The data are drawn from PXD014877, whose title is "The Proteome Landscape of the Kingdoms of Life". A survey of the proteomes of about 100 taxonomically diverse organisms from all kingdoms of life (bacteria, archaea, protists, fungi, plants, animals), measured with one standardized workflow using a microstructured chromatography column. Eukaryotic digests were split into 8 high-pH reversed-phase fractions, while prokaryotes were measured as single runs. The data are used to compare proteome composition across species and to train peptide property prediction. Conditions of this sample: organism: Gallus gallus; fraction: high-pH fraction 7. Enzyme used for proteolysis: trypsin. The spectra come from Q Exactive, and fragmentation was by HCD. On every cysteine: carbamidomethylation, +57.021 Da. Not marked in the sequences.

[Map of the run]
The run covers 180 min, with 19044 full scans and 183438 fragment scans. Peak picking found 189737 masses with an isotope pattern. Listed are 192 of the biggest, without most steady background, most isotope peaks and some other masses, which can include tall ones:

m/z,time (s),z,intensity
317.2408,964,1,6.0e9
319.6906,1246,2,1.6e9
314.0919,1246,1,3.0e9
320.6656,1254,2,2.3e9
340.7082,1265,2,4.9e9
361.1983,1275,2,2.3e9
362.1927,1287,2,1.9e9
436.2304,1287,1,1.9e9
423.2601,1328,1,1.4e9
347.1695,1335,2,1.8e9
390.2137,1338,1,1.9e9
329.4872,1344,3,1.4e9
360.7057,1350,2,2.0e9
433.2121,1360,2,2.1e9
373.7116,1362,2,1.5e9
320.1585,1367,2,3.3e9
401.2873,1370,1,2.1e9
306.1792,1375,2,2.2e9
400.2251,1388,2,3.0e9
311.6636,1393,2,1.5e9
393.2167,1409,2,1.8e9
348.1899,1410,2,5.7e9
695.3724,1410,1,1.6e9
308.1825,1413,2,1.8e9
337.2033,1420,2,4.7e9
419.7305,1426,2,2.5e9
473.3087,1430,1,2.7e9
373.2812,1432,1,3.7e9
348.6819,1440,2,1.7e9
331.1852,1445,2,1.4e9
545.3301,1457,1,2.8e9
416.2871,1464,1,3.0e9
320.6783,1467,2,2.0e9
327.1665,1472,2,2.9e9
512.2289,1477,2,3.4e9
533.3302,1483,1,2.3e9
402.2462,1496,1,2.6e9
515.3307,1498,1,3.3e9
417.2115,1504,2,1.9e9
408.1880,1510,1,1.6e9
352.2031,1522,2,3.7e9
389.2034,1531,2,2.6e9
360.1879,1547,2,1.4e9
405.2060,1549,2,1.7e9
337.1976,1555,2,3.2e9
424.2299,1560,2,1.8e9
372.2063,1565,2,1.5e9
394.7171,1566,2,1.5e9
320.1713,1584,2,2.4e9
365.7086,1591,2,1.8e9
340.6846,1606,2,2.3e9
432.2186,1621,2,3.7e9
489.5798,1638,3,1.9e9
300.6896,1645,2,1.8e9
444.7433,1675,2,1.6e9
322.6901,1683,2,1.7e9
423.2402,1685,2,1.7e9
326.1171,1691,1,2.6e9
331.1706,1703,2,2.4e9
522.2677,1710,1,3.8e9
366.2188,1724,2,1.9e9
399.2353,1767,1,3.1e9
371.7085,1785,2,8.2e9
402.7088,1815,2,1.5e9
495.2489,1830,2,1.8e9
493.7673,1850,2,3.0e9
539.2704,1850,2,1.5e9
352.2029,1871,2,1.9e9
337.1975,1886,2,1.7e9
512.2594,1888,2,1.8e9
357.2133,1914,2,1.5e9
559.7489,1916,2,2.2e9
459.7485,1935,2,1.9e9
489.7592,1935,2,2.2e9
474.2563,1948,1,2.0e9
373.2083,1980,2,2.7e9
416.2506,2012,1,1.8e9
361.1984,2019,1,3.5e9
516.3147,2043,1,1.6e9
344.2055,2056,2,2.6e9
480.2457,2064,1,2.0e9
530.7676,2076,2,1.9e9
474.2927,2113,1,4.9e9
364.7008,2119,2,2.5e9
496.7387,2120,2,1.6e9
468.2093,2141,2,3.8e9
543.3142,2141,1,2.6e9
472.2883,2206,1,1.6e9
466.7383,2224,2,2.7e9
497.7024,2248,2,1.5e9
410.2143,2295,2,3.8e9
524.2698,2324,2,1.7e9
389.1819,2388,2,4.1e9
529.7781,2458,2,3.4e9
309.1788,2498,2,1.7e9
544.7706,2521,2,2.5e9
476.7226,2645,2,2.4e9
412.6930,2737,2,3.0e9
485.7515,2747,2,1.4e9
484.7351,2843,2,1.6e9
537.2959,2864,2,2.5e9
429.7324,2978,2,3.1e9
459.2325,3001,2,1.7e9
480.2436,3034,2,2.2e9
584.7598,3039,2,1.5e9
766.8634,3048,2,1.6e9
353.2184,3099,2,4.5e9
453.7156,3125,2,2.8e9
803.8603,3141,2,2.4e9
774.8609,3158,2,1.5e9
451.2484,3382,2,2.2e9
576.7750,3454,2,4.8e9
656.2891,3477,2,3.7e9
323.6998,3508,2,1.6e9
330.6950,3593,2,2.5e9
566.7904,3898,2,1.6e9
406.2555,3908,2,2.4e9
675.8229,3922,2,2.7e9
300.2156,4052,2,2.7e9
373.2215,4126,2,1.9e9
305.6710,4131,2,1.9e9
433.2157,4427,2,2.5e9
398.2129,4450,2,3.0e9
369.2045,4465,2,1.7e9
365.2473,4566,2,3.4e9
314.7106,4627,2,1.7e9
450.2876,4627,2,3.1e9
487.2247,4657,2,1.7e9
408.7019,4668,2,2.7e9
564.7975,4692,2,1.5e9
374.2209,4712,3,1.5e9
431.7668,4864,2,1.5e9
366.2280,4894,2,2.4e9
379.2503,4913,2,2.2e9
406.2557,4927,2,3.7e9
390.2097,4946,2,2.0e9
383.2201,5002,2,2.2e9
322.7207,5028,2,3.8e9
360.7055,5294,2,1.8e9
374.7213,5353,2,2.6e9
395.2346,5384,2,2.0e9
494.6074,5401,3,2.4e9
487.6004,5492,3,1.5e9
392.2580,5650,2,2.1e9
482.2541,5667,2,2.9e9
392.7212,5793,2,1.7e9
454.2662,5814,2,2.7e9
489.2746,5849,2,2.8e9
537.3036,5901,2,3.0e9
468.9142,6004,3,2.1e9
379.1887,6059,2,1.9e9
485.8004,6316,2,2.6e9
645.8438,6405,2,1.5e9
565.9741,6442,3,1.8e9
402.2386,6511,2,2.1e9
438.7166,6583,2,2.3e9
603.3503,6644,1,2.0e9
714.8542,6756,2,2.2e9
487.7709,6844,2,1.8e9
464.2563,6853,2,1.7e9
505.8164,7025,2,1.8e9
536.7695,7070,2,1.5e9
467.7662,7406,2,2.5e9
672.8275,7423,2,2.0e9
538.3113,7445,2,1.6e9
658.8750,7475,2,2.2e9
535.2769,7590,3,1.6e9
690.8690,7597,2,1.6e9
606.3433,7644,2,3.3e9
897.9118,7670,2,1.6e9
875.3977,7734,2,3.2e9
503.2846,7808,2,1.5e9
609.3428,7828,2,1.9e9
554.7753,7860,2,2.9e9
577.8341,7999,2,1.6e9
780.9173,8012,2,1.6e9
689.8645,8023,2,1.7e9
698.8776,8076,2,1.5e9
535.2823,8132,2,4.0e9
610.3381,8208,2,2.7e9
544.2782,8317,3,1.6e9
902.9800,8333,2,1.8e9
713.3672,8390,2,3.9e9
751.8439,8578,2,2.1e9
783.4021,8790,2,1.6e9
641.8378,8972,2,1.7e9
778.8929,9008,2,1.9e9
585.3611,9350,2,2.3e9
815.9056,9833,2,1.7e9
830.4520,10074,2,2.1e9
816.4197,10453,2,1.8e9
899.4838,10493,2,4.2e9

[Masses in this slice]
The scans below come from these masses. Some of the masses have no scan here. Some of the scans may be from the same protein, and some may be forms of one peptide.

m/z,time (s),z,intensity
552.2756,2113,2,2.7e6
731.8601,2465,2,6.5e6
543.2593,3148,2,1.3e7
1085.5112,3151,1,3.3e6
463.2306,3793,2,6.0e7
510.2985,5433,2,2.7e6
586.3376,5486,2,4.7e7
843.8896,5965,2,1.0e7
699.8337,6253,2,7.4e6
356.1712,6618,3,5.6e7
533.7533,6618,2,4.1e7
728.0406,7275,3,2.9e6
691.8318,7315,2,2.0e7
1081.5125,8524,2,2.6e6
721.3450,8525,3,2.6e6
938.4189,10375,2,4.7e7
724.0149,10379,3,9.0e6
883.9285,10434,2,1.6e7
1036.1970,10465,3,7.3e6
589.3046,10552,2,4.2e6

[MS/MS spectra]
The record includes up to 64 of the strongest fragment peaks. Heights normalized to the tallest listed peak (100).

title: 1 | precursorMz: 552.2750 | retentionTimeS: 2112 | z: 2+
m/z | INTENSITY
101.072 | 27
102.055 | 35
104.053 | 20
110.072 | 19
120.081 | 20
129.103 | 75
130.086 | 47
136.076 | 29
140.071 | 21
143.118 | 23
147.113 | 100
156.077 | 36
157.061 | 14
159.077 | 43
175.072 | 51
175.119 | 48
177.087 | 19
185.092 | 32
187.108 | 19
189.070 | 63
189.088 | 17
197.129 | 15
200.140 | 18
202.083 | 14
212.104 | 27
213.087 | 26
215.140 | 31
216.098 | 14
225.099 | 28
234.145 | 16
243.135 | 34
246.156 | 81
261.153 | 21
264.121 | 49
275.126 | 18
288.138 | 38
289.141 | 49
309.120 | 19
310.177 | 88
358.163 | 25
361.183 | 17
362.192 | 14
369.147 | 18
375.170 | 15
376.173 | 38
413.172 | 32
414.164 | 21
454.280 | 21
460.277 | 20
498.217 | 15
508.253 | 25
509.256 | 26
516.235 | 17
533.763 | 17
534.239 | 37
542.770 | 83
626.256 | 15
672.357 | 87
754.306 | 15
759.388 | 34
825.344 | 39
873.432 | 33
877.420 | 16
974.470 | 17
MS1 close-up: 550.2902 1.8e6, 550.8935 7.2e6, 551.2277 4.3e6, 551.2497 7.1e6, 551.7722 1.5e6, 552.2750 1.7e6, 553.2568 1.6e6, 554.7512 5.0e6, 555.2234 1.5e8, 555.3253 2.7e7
Proposed sequence: QTNSPDEAIK selected as M+1 (confidence 99%)
Fragment annotation:
ion	m/z
y1	147.113
y4	460.277
y6	672.357
y7	759.388
y8	873.432
y1-H2O	129.103
y1-NH3	130.086
b2-H2O	212.104
b2-NH3	213.087
b4-NH3	414.164
b7-H2O	754.306
b8-H2O	825.344
a1	101.072
precursor-H2O^2	542.770
imm E	102.055

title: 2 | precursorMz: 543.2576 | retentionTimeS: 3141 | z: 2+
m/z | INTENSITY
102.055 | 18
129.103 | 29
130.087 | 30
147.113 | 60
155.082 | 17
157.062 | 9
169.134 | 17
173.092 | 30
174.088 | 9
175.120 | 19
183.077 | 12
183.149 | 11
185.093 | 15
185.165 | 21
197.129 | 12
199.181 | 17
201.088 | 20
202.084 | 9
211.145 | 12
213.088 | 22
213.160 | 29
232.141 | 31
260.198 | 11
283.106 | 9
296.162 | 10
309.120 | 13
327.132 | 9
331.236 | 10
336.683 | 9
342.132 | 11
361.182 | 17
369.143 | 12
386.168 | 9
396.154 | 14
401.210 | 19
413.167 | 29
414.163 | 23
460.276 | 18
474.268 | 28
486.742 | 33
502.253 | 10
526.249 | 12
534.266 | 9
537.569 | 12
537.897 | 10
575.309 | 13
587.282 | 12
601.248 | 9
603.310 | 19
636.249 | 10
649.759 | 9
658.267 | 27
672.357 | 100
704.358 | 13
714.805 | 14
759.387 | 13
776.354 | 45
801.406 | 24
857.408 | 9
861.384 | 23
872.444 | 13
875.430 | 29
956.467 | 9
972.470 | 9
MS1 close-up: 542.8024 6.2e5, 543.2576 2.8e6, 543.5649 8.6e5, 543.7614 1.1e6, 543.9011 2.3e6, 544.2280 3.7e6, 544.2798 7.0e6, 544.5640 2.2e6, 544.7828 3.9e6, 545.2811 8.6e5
Proposed sequence: [Gln->pyro-Glu]-QTNSPDEAIK (confidence 99%)
Fragment annotation:
ion	m/z
y1	147.113
y2	260.198
y3	331.236
y4	460.276
y5	575.309
y6	672.357
y6^2	336.683
y7	759.387
b2	213.088
b3	327.132
b4	414.163
y1-H2O	129.103
y1-NH3	130.087
y9-H2O	956.467
b3-H2O	309.120
b4-H2O	396.154
a2	185.093
a4	386.168
PDE internal	342.132
PDEA internal	413.167
PDEAI internal	526.249
imm E	102.055

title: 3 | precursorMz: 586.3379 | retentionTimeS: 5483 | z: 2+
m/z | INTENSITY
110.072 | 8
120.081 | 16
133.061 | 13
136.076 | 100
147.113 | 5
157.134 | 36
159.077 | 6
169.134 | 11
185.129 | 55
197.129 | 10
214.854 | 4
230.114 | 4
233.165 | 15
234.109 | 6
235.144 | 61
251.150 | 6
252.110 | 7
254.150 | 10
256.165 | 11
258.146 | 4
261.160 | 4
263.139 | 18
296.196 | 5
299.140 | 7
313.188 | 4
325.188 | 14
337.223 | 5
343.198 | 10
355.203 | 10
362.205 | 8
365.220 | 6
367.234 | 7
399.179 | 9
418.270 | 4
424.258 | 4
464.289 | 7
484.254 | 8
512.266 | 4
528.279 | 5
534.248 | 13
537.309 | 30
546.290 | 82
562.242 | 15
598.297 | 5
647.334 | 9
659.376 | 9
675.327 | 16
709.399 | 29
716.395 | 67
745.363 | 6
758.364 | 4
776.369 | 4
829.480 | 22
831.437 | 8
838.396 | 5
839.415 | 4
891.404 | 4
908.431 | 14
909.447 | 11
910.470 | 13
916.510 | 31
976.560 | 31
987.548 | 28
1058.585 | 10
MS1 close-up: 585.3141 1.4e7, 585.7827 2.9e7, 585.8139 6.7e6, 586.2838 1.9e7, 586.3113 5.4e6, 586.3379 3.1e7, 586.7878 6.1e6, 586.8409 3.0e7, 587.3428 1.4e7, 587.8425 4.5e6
Proposed sequence: LAASLGLPSSQK (confidence 99%)
Fragment annotation:
ion	m/z
y1	147.113
y3	362.205
y5	546.290
y6	659.376
y7	716.395
y8	829.480
y9	916.510
y10	987.548
y11	1058.585
b2	185.129
b3	256.165
b4	343.198
y2-NH3	258.146
y5-H2O	528.279
b4-H2O	325.188
a2	157.134
AAS internal	230.114

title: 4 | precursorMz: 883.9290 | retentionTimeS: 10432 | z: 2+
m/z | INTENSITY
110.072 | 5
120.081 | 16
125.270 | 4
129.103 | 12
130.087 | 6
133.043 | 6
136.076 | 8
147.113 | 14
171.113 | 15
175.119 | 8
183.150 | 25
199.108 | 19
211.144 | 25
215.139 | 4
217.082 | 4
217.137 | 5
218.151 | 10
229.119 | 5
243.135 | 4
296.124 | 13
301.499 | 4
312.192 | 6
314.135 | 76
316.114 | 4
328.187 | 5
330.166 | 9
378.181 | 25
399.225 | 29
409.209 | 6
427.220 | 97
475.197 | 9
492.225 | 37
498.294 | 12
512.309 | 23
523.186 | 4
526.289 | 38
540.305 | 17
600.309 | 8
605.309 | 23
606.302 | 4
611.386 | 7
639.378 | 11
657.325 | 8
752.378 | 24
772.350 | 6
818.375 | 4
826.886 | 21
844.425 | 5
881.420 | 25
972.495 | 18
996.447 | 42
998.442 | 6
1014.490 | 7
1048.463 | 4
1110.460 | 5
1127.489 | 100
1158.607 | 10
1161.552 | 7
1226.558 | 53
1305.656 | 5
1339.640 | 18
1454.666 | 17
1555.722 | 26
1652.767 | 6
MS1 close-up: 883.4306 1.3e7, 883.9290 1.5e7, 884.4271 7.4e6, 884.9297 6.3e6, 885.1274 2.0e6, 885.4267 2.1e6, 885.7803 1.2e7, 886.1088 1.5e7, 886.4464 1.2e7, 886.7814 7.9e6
Proposed sequence: IPTDLVMDEFLNCAK selected as M+1 (confidence 99%)
Fragment annotation:
ion	m/z
y1	147.113
y2	218.151
y3	378.181
y4	492.225
y5	605.309
y6	752.378
y7	881.420
y8	996.447
y9	1127.489
y10	1226.558
y11	1339.640
y12	1454.666
y13	1555.722
y14	1652.767
y14^2	826.886
b2	211.144
b3	312.192
b4	427.220
b5	540.305
b6	639.378
b9	1014.490
b10	1161.552
y1-H2O	129.103
y1-NH3	130.087
y4-NH3	475.197
y9-NH3	1110.460
y14-NH3^2	818.375
b4-H2O	409.209
a2	183.150
a4	399.225
a5	512.309
PT-CO internal	171.113
PT internal	199.108
TD internal	217.082
DL internal	229.119
PTD-H2O internal	296.124
PTD internal	314.135
DLV internal	328.187
TDL internal	330.166
MDEF internal	523.186
PTDLV internal	526.289
PTDLVM internal	657.325
imm F	120.081
imm C(cam)	133.043

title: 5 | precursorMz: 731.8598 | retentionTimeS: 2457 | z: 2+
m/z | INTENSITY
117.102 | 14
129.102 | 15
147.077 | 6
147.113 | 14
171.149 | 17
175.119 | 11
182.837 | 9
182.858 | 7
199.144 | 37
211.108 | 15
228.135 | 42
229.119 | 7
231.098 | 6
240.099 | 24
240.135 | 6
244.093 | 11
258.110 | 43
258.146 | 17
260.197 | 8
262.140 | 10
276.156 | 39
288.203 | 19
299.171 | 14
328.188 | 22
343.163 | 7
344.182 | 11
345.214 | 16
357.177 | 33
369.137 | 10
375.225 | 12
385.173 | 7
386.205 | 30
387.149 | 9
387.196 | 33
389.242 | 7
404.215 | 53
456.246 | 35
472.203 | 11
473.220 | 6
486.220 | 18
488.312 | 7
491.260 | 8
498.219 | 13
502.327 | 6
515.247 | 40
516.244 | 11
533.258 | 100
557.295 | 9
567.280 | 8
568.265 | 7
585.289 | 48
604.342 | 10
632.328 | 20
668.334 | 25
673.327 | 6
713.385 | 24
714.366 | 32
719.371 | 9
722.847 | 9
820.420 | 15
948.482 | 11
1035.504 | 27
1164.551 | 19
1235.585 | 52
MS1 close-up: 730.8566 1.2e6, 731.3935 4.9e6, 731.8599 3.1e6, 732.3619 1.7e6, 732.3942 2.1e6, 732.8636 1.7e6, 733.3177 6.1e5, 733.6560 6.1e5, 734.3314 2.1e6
Proposed sequence: VQAESQTDIQTSR (confidence 99%)
Fragment annotation:
ion	m/z
y1	175.119
y4	491.260
y5	604.342
y6	719.371
y7	820.420
y8	948.482
y9	1035.504
y10	1164.551
y11	1235.585
b2	228.135
b3	299.171
b5	515.247
y12-H2O^2	673.327
b2-NH3	211.108
b5-NH3	498.219
precursor-H2O^2	722.847
DIQ internal	357.177

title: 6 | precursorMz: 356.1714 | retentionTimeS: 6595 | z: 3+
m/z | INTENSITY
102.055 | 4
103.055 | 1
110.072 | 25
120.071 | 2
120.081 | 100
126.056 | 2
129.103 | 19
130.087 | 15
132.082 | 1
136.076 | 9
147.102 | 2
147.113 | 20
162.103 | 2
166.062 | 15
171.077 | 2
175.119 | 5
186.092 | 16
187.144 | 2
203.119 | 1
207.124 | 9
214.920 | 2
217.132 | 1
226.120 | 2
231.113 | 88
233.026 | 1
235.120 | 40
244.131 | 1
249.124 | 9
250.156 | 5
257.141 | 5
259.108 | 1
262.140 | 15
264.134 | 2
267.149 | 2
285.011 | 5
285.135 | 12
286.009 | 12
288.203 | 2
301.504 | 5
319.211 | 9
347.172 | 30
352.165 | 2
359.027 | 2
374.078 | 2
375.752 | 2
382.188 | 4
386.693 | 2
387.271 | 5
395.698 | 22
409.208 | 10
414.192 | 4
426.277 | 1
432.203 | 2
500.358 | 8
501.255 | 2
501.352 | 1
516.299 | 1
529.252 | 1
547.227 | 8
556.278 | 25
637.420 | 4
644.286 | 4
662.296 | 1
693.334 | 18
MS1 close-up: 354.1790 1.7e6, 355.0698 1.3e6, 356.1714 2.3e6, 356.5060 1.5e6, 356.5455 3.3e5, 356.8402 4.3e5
Proposed sequence: EFPHFFDK (confidence 98%)
Fragment annotation:
ion	m/z
y1	147.113
y2	262.140
y3	409.208
y4	556.278
y5	693.334
y5^2	347.172
y6^2	395.698
y6^3	264.134
y1-H2O	129.103
y1-NH3	130.087
y2-H2O	244.131
y6-H2O^2	386.693
b2-H2O	259.108
a1	102.055
a2	249.124
PH-CO internal	207.124
PH internal	235.120
HF-CO internal	257.141
HF internal	285.135
FPH internal	382.188
HFF internal	432.203
HFFD internal	547.227
PHFFD internal	644.286
imm H	110.072
imm F	120.081

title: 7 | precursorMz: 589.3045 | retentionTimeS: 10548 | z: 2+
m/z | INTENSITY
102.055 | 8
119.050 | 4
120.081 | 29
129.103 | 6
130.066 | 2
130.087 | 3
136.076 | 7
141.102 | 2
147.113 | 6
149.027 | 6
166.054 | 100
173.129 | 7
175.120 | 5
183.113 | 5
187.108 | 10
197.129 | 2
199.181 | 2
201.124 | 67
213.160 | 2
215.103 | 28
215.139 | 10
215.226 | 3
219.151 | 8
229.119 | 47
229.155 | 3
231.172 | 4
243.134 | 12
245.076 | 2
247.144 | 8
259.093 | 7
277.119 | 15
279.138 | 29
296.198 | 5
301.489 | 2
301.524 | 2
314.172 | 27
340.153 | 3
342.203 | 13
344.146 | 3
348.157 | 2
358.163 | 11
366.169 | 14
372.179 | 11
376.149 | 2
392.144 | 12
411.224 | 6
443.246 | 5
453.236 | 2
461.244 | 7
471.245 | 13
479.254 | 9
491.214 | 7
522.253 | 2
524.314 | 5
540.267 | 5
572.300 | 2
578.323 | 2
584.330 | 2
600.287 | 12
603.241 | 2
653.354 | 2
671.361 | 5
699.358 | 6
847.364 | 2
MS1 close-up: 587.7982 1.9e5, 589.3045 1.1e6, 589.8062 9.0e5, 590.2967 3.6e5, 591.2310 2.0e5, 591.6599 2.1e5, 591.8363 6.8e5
Proposed sequence: DLLEEVLSLM[Oxidation] (confidence 99%)
Fragment annotation:
ion	m/z
y1	166.054
y2	279.138
y3	366.169
y4	479.254
y5	578.323
b2	229.119
b3	342.203
b4	471.245
b5	600.287
b6	699.358
y2-CH4SO	215.139
y3-H2O	348.157
y4-H2O	461.244
b4-H2O	453.236
a2	201.124
a6	671.361
VL internal	213.160
LE internal	243.134
EE internal	259.093
EEV-H2O internal	340.153
EEV internal	358.163
LEE internal	372.179
imm E	102.055

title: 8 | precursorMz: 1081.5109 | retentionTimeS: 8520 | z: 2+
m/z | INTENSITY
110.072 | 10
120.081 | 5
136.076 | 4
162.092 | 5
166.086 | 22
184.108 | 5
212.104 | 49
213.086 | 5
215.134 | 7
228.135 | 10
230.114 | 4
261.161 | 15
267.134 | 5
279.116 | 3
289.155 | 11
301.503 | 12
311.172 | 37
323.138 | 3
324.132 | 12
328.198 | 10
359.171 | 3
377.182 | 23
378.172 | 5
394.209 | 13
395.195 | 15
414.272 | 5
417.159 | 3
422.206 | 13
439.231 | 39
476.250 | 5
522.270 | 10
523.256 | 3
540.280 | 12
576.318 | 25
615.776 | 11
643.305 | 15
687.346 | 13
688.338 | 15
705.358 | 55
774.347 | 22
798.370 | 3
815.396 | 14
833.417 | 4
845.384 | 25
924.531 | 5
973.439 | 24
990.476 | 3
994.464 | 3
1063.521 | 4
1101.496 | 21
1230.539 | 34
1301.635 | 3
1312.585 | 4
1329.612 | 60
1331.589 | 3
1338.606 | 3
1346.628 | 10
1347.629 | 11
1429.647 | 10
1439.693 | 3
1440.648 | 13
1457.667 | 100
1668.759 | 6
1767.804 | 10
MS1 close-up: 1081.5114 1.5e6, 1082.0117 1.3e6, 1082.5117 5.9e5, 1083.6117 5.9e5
Proposed sequence: MFLNHMAQQEVQPNVQTF (confidence 99%)
Fragment annotation:
ion	m/z
y1	166.086
y2	267.134
y3	395.195
y6	705.358
y7	833.417
b2	279.116
b5	643.305
b6	774.347
b7	845.384
b8	973.439
b9	1101.496
b10	1230.539
b10^2	615.776
b11	1329.612
b12	1457.667
b14	1668.759
y3-H2O	377.182
y3-NH3	378.172
y4-H2O	476.250
y6-H2O	687.346
y6-NH3	688.338
y7-H2O	815.396
b11-NH3	1312.585
b12-NH3	1440.648
PN-CO internal	184.108
PN internal	212.104
LN internal	228.135
QT internal	230.114
FL internal	261.161
PNV internal	311.172
VQPN internal	439.231
PNVQT internal	540.280
imm H	110.072
imm F	120.081

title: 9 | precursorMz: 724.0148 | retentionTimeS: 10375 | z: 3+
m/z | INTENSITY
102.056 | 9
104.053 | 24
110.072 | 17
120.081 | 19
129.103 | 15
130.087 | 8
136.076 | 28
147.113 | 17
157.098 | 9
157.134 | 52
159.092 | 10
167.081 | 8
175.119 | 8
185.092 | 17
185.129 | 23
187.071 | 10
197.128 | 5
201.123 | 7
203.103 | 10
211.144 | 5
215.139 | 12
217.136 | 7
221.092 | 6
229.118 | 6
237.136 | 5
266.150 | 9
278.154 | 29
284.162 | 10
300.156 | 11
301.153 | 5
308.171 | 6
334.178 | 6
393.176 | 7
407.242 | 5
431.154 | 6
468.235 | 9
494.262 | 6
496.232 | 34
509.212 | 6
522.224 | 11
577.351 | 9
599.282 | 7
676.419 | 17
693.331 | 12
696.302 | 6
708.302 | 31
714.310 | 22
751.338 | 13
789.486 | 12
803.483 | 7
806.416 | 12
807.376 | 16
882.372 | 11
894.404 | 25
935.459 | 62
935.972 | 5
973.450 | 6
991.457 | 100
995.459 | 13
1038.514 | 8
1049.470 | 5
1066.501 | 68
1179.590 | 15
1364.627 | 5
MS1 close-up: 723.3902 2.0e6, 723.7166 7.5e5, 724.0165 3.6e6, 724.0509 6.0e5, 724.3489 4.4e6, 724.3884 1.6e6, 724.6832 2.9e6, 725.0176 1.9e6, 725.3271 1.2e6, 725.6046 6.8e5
Proposed sequence: ALDAANHLEMIPSVWEDMK (confidence 99%)
Fragment annotation:
ion	m/z
y1	147.113
y2	278.154
y3	393.176
y4	522.224
y5	708.302
y6	807.376
y7	894.404
y8	991.457
y8^2	496.232
y11	1364.627
b2	185.129
b3	300.156
b7	693.331
b8	806.416
b9	935.459
b9^2	468.235
b10	1066.501
b11	1179.590
y1-H2O	129.103
y1-NH3	130.087
y8-H2O	973.450
b10-NH3	1049.470
a2	157.134
PS-CO internal	157.098
PS-H2O internal	167.081
PS internal	185.092
DA internal	187.071
LD-CO internal	201.123
IP internal	211.144
LD internal	229.118
PSV-H2O internal	266.150
PSV internal	284.162
WED internal	431.154
PSVWE internal	599.282
PSVWED internal	714.310
imm E	102.056
imm M	104.053
imm H	110.072
imm W	159.092

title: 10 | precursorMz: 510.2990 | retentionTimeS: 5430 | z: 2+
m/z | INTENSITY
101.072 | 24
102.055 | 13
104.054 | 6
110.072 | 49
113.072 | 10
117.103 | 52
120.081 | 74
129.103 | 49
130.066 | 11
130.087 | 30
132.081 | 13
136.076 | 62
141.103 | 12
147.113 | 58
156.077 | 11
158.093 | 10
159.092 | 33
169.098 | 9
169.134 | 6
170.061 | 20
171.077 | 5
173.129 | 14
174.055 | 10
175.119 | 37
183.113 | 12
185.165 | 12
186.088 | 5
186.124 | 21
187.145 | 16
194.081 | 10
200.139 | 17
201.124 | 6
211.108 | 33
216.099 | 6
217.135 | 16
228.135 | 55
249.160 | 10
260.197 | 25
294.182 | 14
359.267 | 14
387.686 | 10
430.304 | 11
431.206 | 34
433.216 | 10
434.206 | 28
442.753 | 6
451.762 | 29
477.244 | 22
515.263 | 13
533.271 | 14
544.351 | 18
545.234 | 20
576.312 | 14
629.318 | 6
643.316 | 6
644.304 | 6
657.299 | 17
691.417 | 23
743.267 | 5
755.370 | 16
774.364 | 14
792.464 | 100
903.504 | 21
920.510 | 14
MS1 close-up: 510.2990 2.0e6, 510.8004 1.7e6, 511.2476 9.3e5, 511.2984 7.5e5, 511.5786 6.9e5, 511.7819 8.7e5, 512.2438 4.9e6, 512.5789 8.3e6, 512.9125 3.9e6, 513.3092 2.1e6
Proposed sequence: VQTFNAVLK (confidence 99%)
Fragment annotation:
ion	m/z
y1	147.113
y2	260.197
y3	359.267
y4	430.304
y5	544.351
y6	691.417
y7	792.464
b2	228.135
y1-H2O	129.103
y1-NH3	130.087
y8-NH3	903.504
y8-H2O^2	451.762
b2-NH3	211.108
b6-H2O	643.316
b6-NH3	644.304
a2	200.139
TFNA internal	434.206
imm Q	101.072
imm F	120.081

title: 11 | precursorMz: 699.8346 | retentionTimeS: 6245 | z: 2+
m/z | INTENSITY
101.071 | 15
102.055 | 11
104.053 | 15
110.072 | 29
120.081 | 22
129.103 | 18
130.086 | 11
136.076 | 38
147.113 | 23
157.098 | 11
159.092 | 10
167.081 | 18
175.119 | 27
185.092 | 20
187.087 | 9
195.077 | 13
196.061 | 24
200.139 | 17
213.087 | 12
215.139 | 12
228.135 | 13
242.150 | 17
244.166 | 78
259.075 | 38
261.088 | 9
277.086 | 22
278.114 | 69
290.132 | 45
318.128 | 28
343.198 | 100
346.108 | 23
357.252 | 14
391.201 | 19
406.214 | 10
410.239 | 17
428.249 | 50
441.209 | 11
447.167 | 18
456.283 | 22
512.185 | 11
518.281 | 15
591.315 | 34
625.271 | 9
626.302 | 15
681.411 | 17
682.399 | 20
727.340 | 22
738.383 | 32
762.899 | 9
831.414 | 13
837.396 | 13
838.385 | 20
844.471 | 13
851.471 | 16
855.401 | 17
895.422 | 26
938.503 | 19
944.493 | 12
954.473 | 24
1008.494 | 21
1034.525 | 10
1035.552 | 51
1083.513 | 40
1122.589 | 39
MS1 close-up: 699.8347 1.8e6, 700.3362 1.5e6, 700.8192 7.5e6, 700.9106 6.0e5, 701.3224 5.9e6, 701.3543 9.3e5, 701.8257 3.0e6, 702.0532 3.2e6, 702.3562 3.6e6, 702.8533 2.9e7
Proposed sequence: EM[Oxidation]SPSLFYPSPK (confidence 99%)
Fragment annotation:
ion	m/z
y1	147.113
y2	244.166
y4	428.249
y5	591.315
y6	738.383
y7	851.471
y8	938.503
y9	1035.552
y9^2	518.281
y10	1122.589
b2	277.086
y1-H2O	129.103
y1-NH3	130.086
y4-H2O	410.239
b2-CH4SO	213.087
b2-H2O	259.075
b3-H2O	346.108
a1	102.055
imm M	104.053
imm F	120.081
imm Y	136.076
Likely interfering peptide: MWEVQTGYCVK (2+), giving b2 318.128, y3 406.214, b3 447.167, y5 626.302, y7 855.401, y8 954.473, y9 1083.513

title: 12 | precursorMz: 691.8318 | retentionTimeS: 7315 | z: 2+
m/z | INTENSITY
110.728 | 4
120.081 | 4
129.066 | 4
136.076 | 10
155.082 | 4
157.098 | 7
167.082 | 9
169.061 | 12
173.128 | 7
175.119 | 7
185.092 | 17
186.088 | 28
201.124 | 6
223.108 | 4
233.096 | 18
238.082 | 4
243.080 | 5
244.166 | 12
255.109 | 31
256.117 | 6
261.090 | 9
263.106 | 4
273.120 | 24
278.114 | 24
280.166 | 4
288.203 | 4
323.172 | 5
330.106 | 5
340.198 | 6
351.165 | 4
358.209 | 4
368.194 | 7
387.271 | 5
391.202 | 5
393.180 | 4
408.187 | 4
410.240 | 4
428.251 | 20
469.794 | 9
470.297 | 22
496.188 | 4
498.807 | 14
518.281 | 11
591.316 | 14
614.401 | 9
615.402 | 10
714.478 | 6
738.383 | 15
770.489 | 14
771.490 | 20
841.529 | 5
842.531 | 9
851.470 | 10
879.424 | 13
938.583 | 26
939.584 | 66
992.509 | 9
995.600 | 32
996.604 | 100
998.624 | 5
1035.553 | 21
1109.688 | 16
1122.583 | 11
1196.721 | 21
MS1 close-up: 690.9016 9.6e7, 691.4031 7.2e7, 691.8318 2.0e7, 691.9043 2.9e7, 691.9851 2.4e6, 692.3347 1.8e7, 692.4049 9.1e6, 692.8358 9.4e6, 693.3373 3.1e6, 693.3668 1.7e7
Relative to scan 11, the neutral mass is about 16.01 Da lighter. Shared peaks include scan 11's y2, y4, y5, y6, y7, y9, y9^2 and y10.
Proposed sequence: EMSPSLFYPSPK (confidence 90%)
Fragment annotation:
ion	m/z
y2	244.166
y4	428.251
y5	591.316
y6	738.383
y7	851.470
y9	1035.553
y9^2	518.281
y10	1122.583
b2	261.090
y4-H2O	410.240
b2-H2O	243.080
a2	233.096
imm F	120.081
imm Y	136.076
Likely interfering peptide: GQSLGPAGVQVVLR (2+), giving y1 175.119, b2 186.088, b3 273.120, y2 288.203, y3 387.271, y5 614.401, y7 770.489, y8 841.529, y9 938.583, y10 995.600

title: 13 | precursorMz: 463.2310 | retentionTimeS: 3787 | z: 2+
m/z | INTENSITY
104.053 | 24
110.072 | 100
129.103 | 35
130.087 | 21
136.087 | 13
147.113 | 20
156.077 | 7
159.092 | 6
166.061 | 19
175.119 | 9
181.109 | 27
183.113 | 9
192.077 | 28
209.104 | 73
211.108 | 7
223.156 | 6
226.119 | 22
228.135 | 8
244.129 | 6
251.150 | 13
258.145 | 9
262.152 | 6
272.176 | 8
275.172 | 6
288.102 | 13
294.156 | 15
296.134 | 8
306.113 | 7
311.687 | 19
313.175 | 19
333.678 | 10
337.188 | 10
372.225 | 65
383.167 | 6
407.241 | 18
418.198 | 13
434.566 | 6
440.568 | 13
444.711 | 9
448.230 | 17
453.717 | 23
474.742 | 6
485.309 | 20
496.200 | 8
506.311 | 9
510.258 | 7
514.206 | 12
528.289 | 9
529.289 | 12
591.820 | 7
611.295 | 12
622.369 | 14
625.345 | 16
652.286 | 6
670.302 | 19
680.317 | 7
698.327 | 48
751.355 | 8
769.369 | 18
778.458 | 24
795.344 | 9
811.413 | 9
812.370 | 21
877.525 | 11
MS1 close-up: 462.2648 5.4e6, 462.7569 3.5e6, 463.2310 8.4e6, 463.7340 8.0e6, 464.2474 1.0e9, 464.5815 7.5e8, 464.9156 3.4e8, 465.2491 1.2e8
Proposed sequence: LNSYWSR (confidence 90%)
Fragment annotation:
ion	m/z
y1	175.119
y2	262.152
y3	448.230
y4	611.295
y5	698.327
y6	812.370
b2	228.135
y5-H2O	680.317
y6-NH3	795.344
b2-NH3	211.108
imm W	159.092

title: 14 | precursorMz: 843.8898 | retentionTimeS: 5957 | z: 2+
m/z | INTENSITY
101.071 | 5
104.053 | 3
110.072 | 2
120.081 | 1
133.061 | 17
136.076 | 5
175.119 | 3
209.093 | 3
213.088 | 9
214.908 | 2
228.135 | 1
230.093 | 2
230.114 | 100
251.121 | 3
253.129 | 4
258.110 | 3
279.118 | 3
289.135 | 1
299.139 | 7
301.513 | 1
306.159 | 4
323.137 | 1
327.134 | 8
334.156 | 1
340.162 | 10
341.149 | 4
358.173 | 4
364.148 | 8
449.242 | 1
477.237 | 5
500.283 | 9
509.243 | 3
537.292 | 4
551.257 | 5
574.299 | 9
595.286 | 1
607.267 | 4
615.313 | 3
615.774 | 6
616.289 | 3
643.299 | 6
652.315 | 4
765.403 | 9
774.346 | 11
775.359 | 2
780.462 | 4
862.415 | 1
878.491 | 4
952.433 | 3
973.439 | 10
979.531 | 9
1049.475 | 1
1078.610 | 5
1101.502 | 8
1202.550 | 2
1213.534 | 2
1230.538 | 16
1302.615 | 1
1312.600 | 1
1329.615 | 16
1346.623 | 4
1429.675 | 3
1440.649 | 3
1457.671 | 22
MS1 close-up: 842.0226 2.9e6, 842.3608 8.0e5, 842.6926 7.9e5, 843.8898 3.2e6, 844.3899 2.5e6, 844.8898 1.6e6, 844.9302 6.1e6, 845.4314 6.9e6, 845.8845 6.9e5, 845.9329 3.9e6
Against scan 8, the neutral mass is about 475.24 Da lighter. The peaks in common include scan 8's b5, b6, b8, b9, b10, b10^2, b11 and b12. Moved by the same mass: that scan's y6 to 230.114 (y2 here), y7 to 358.173 (y3 here).
Proposed sequence: MFLNHMAQQEVQPN (confidence 99%)
Fragment annotation:
ion	m/z
y1	133.061
y2	230.114
y3	358.173
b2	279.118
b5	643.299
b6	774.346
b8	973.439
b9	1101.502
b9^2	551.257
b10	1230.538
b10^2	615.774
b11	1329.615
b12	1457.671
y2-NH3	213.088
y3-H2O	340.162
y3-NH3	341.149
b10-NH3^2	607.267
b11-NH3	1312.600
b12-NH3	1440.649
a2	251.121
a5	615.313
a10	1202.550
a12	1429.675
LN internal	228.135
QE internal	258.110
imm Q	101.071
imm M	104.053
imm H	110.072
imm F	120.081

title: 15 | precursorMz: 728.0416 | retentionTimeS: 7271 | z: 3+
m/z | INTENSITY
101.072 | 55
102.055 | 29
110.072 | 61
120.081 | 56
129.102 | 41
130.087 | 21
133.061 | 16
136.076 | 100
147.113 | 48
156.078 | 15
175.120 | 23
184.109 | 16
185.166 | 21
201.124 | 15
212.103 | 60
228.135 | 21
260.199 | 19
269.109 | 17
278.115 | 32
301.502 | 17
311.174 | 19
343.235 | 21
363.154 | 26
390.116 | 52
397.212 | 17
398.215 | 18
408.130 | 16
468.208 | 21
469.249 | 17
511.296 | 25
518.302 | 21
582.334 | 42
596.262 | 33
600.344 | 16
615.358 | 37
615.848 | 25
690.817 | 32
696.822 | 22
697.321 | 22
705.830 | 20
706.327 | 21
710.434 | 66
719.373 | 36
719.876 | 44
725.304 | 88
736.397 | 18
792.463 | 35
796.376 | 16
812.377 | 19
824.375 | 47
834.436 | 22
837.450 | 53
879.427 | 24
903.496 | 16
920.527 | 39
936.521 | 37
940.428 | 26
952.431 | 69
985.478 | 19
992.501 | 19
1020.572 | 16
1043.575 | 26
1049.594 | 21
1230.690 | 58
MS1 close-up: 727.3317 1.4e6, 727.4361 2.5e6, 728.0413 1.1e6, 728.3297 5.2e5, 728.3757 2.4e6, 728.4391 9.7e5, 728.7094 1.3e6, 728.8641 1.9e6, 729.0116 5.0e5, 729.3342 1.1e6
Relative to scan 10, the neutral mass is about 1162.52 Da heavier. Recurring here: scan 10's y1, y2 and y7.
Proposed sequence: HMAQQEVQPNVQTFNAVLK (confidence 99%)
Fragment annotation:
ion	m/z
y1	147.113
y2	260.199
y7	792.463
y8	920.527
y11	1230.690
y11^2	615.848
b2	269.109
b4	468.208
b5	596.262
b6	725.304
b6^2	363.154
b7	824.375
b8	952.431
y1-H2O	129.102
y1-NH3	130.087
y8-NH3	903.496
a7	796.376
PNV internal	311.174
imm Q	101.072
imm E	102.055
imm H	110.072
imm F	120.081

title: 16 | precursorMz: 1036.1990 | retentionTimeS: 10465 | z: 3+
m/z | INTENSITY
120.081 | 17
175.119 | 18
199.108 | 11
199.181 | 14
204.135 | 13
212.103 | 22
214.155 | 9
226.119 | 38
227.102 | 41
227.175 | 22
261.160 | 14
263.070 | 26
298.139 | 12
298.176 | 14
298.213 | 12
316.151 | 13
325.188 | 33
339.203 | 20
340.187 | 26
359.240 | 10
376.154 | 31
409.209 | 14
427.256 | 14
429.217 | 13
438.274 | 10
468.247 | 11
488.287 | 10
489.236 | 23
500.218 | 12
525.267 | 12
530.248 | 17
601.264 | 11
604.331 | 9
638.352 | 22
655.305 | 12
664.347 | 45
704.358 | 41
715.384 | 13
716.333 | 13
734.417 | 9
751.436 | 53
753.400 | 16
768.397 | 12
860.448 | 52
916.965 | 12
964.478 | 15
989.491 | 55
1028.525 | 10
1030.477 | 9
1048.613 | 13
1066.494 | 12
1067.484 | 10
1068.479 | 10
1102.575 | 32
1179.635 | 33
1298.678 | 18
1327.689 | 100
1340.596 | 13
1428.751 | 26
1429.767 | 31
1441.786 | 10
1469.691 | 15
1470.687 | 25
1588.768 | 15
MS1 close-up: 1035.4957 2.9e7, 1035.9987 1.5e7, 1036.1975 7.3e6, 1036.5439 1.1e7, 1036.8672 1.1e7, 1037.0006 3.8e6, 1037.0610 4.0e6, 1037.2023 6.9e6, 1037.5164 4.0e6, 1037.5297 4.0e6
Proposed sequence: ILAEPNIPSLMPEICTPQIEGVSEEALR (confidence 99%)
Fragment annotation:
ion	m/z
y1	175.119
y3	359.240
y4	488.287
y6	704.358
y8	860.448
y9	989.491
y10	1102.575
y12	1327.689
y12^2	664.347
y14	1588.768
y17^2	964.478
b2	227.175
b3	298.213
b4	427.256
b6	638.352
b7	751.436
b10	1048.613
b11	1179.635
a2	199.181
TP internal	199.108
PN internal	212.103
PQ internal	226.119
EP internal	227.102
AEP internal	298.139
IPS internal	298.176
VSE internal	316.151
PNI internal	325.188
PQI internal	339.203
PEI internal	340.187
PSLM internal	429.217
PQIE internal	468.247
PEIC internal	500.218
PQIEG internal	525.267
PEICT internal	601.264

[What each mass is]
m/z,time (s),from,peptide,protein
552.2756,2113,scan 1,QTNSPDEAIK selected as M+1,PTCD3
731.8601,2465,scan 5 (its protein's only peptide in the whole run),VQAESQTDIQTSR,PDE8A (rests on one peptide)
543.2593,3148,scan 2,[Gln->pyro-Glu]-QTNSPDEAIK,PTCD3
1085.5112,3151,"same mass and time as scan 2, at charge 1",[Gln->pyro-Glu]-QTNSPDEAIK,PTCD3
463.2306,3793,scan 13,LNSYWSR,PTCD3
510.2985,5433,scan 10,VQTFNAVLK,PTCD3
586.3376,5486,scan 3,LAASLGLPSSQK,PTCD3
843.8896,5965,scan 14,MFLNHMAQQEVQPN,PTCD3
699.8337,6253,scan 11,EM[Oxidation]SPSLFYPSPK,PTCD3
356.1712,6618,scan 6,EFPHFFDK,PTCD3
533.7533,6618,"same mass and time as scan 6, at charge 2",EFPHFFDK,PTCD3
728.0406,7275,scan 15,HMAQQEVQPNVQTFNAVLK,PTCD3
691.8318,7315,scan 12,EMSPSLFYPSPK,PTCD3
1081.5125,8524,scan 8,MFLNHMAQQEVQPNVQTF,PTCD3
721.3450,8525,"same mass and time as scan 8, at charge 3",MFLNHMAQQEVQPNVQTF,PTCD3
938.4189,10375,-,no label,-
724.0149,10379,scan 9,ALDAANHLEMIPSVWEDMK,PTCD3
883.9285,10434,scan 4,IPTDLVMDEFLNCAK selected as M+1,PTCD3
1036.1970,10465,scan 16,ILAEPNIPSLMPEICTPQIEGVSEEALR,PTCD3
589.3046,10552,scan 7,DLLEEVLSLM[Oxidation],PTCD3

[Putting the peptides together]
- Scans 1, 2, 3, 4, 6, 7, 8, 9, 10, 11, 12, 13, 14, 15 and 16: 13 peptides of Small ribosomal subunit protein mS39 (PTCD3, A0A8V0YWH6). These scans cover residues 111-146, 310-332, 443-449, 469-480, 488-506, 515-524, 594-618 and 622-633 of its 671 residues.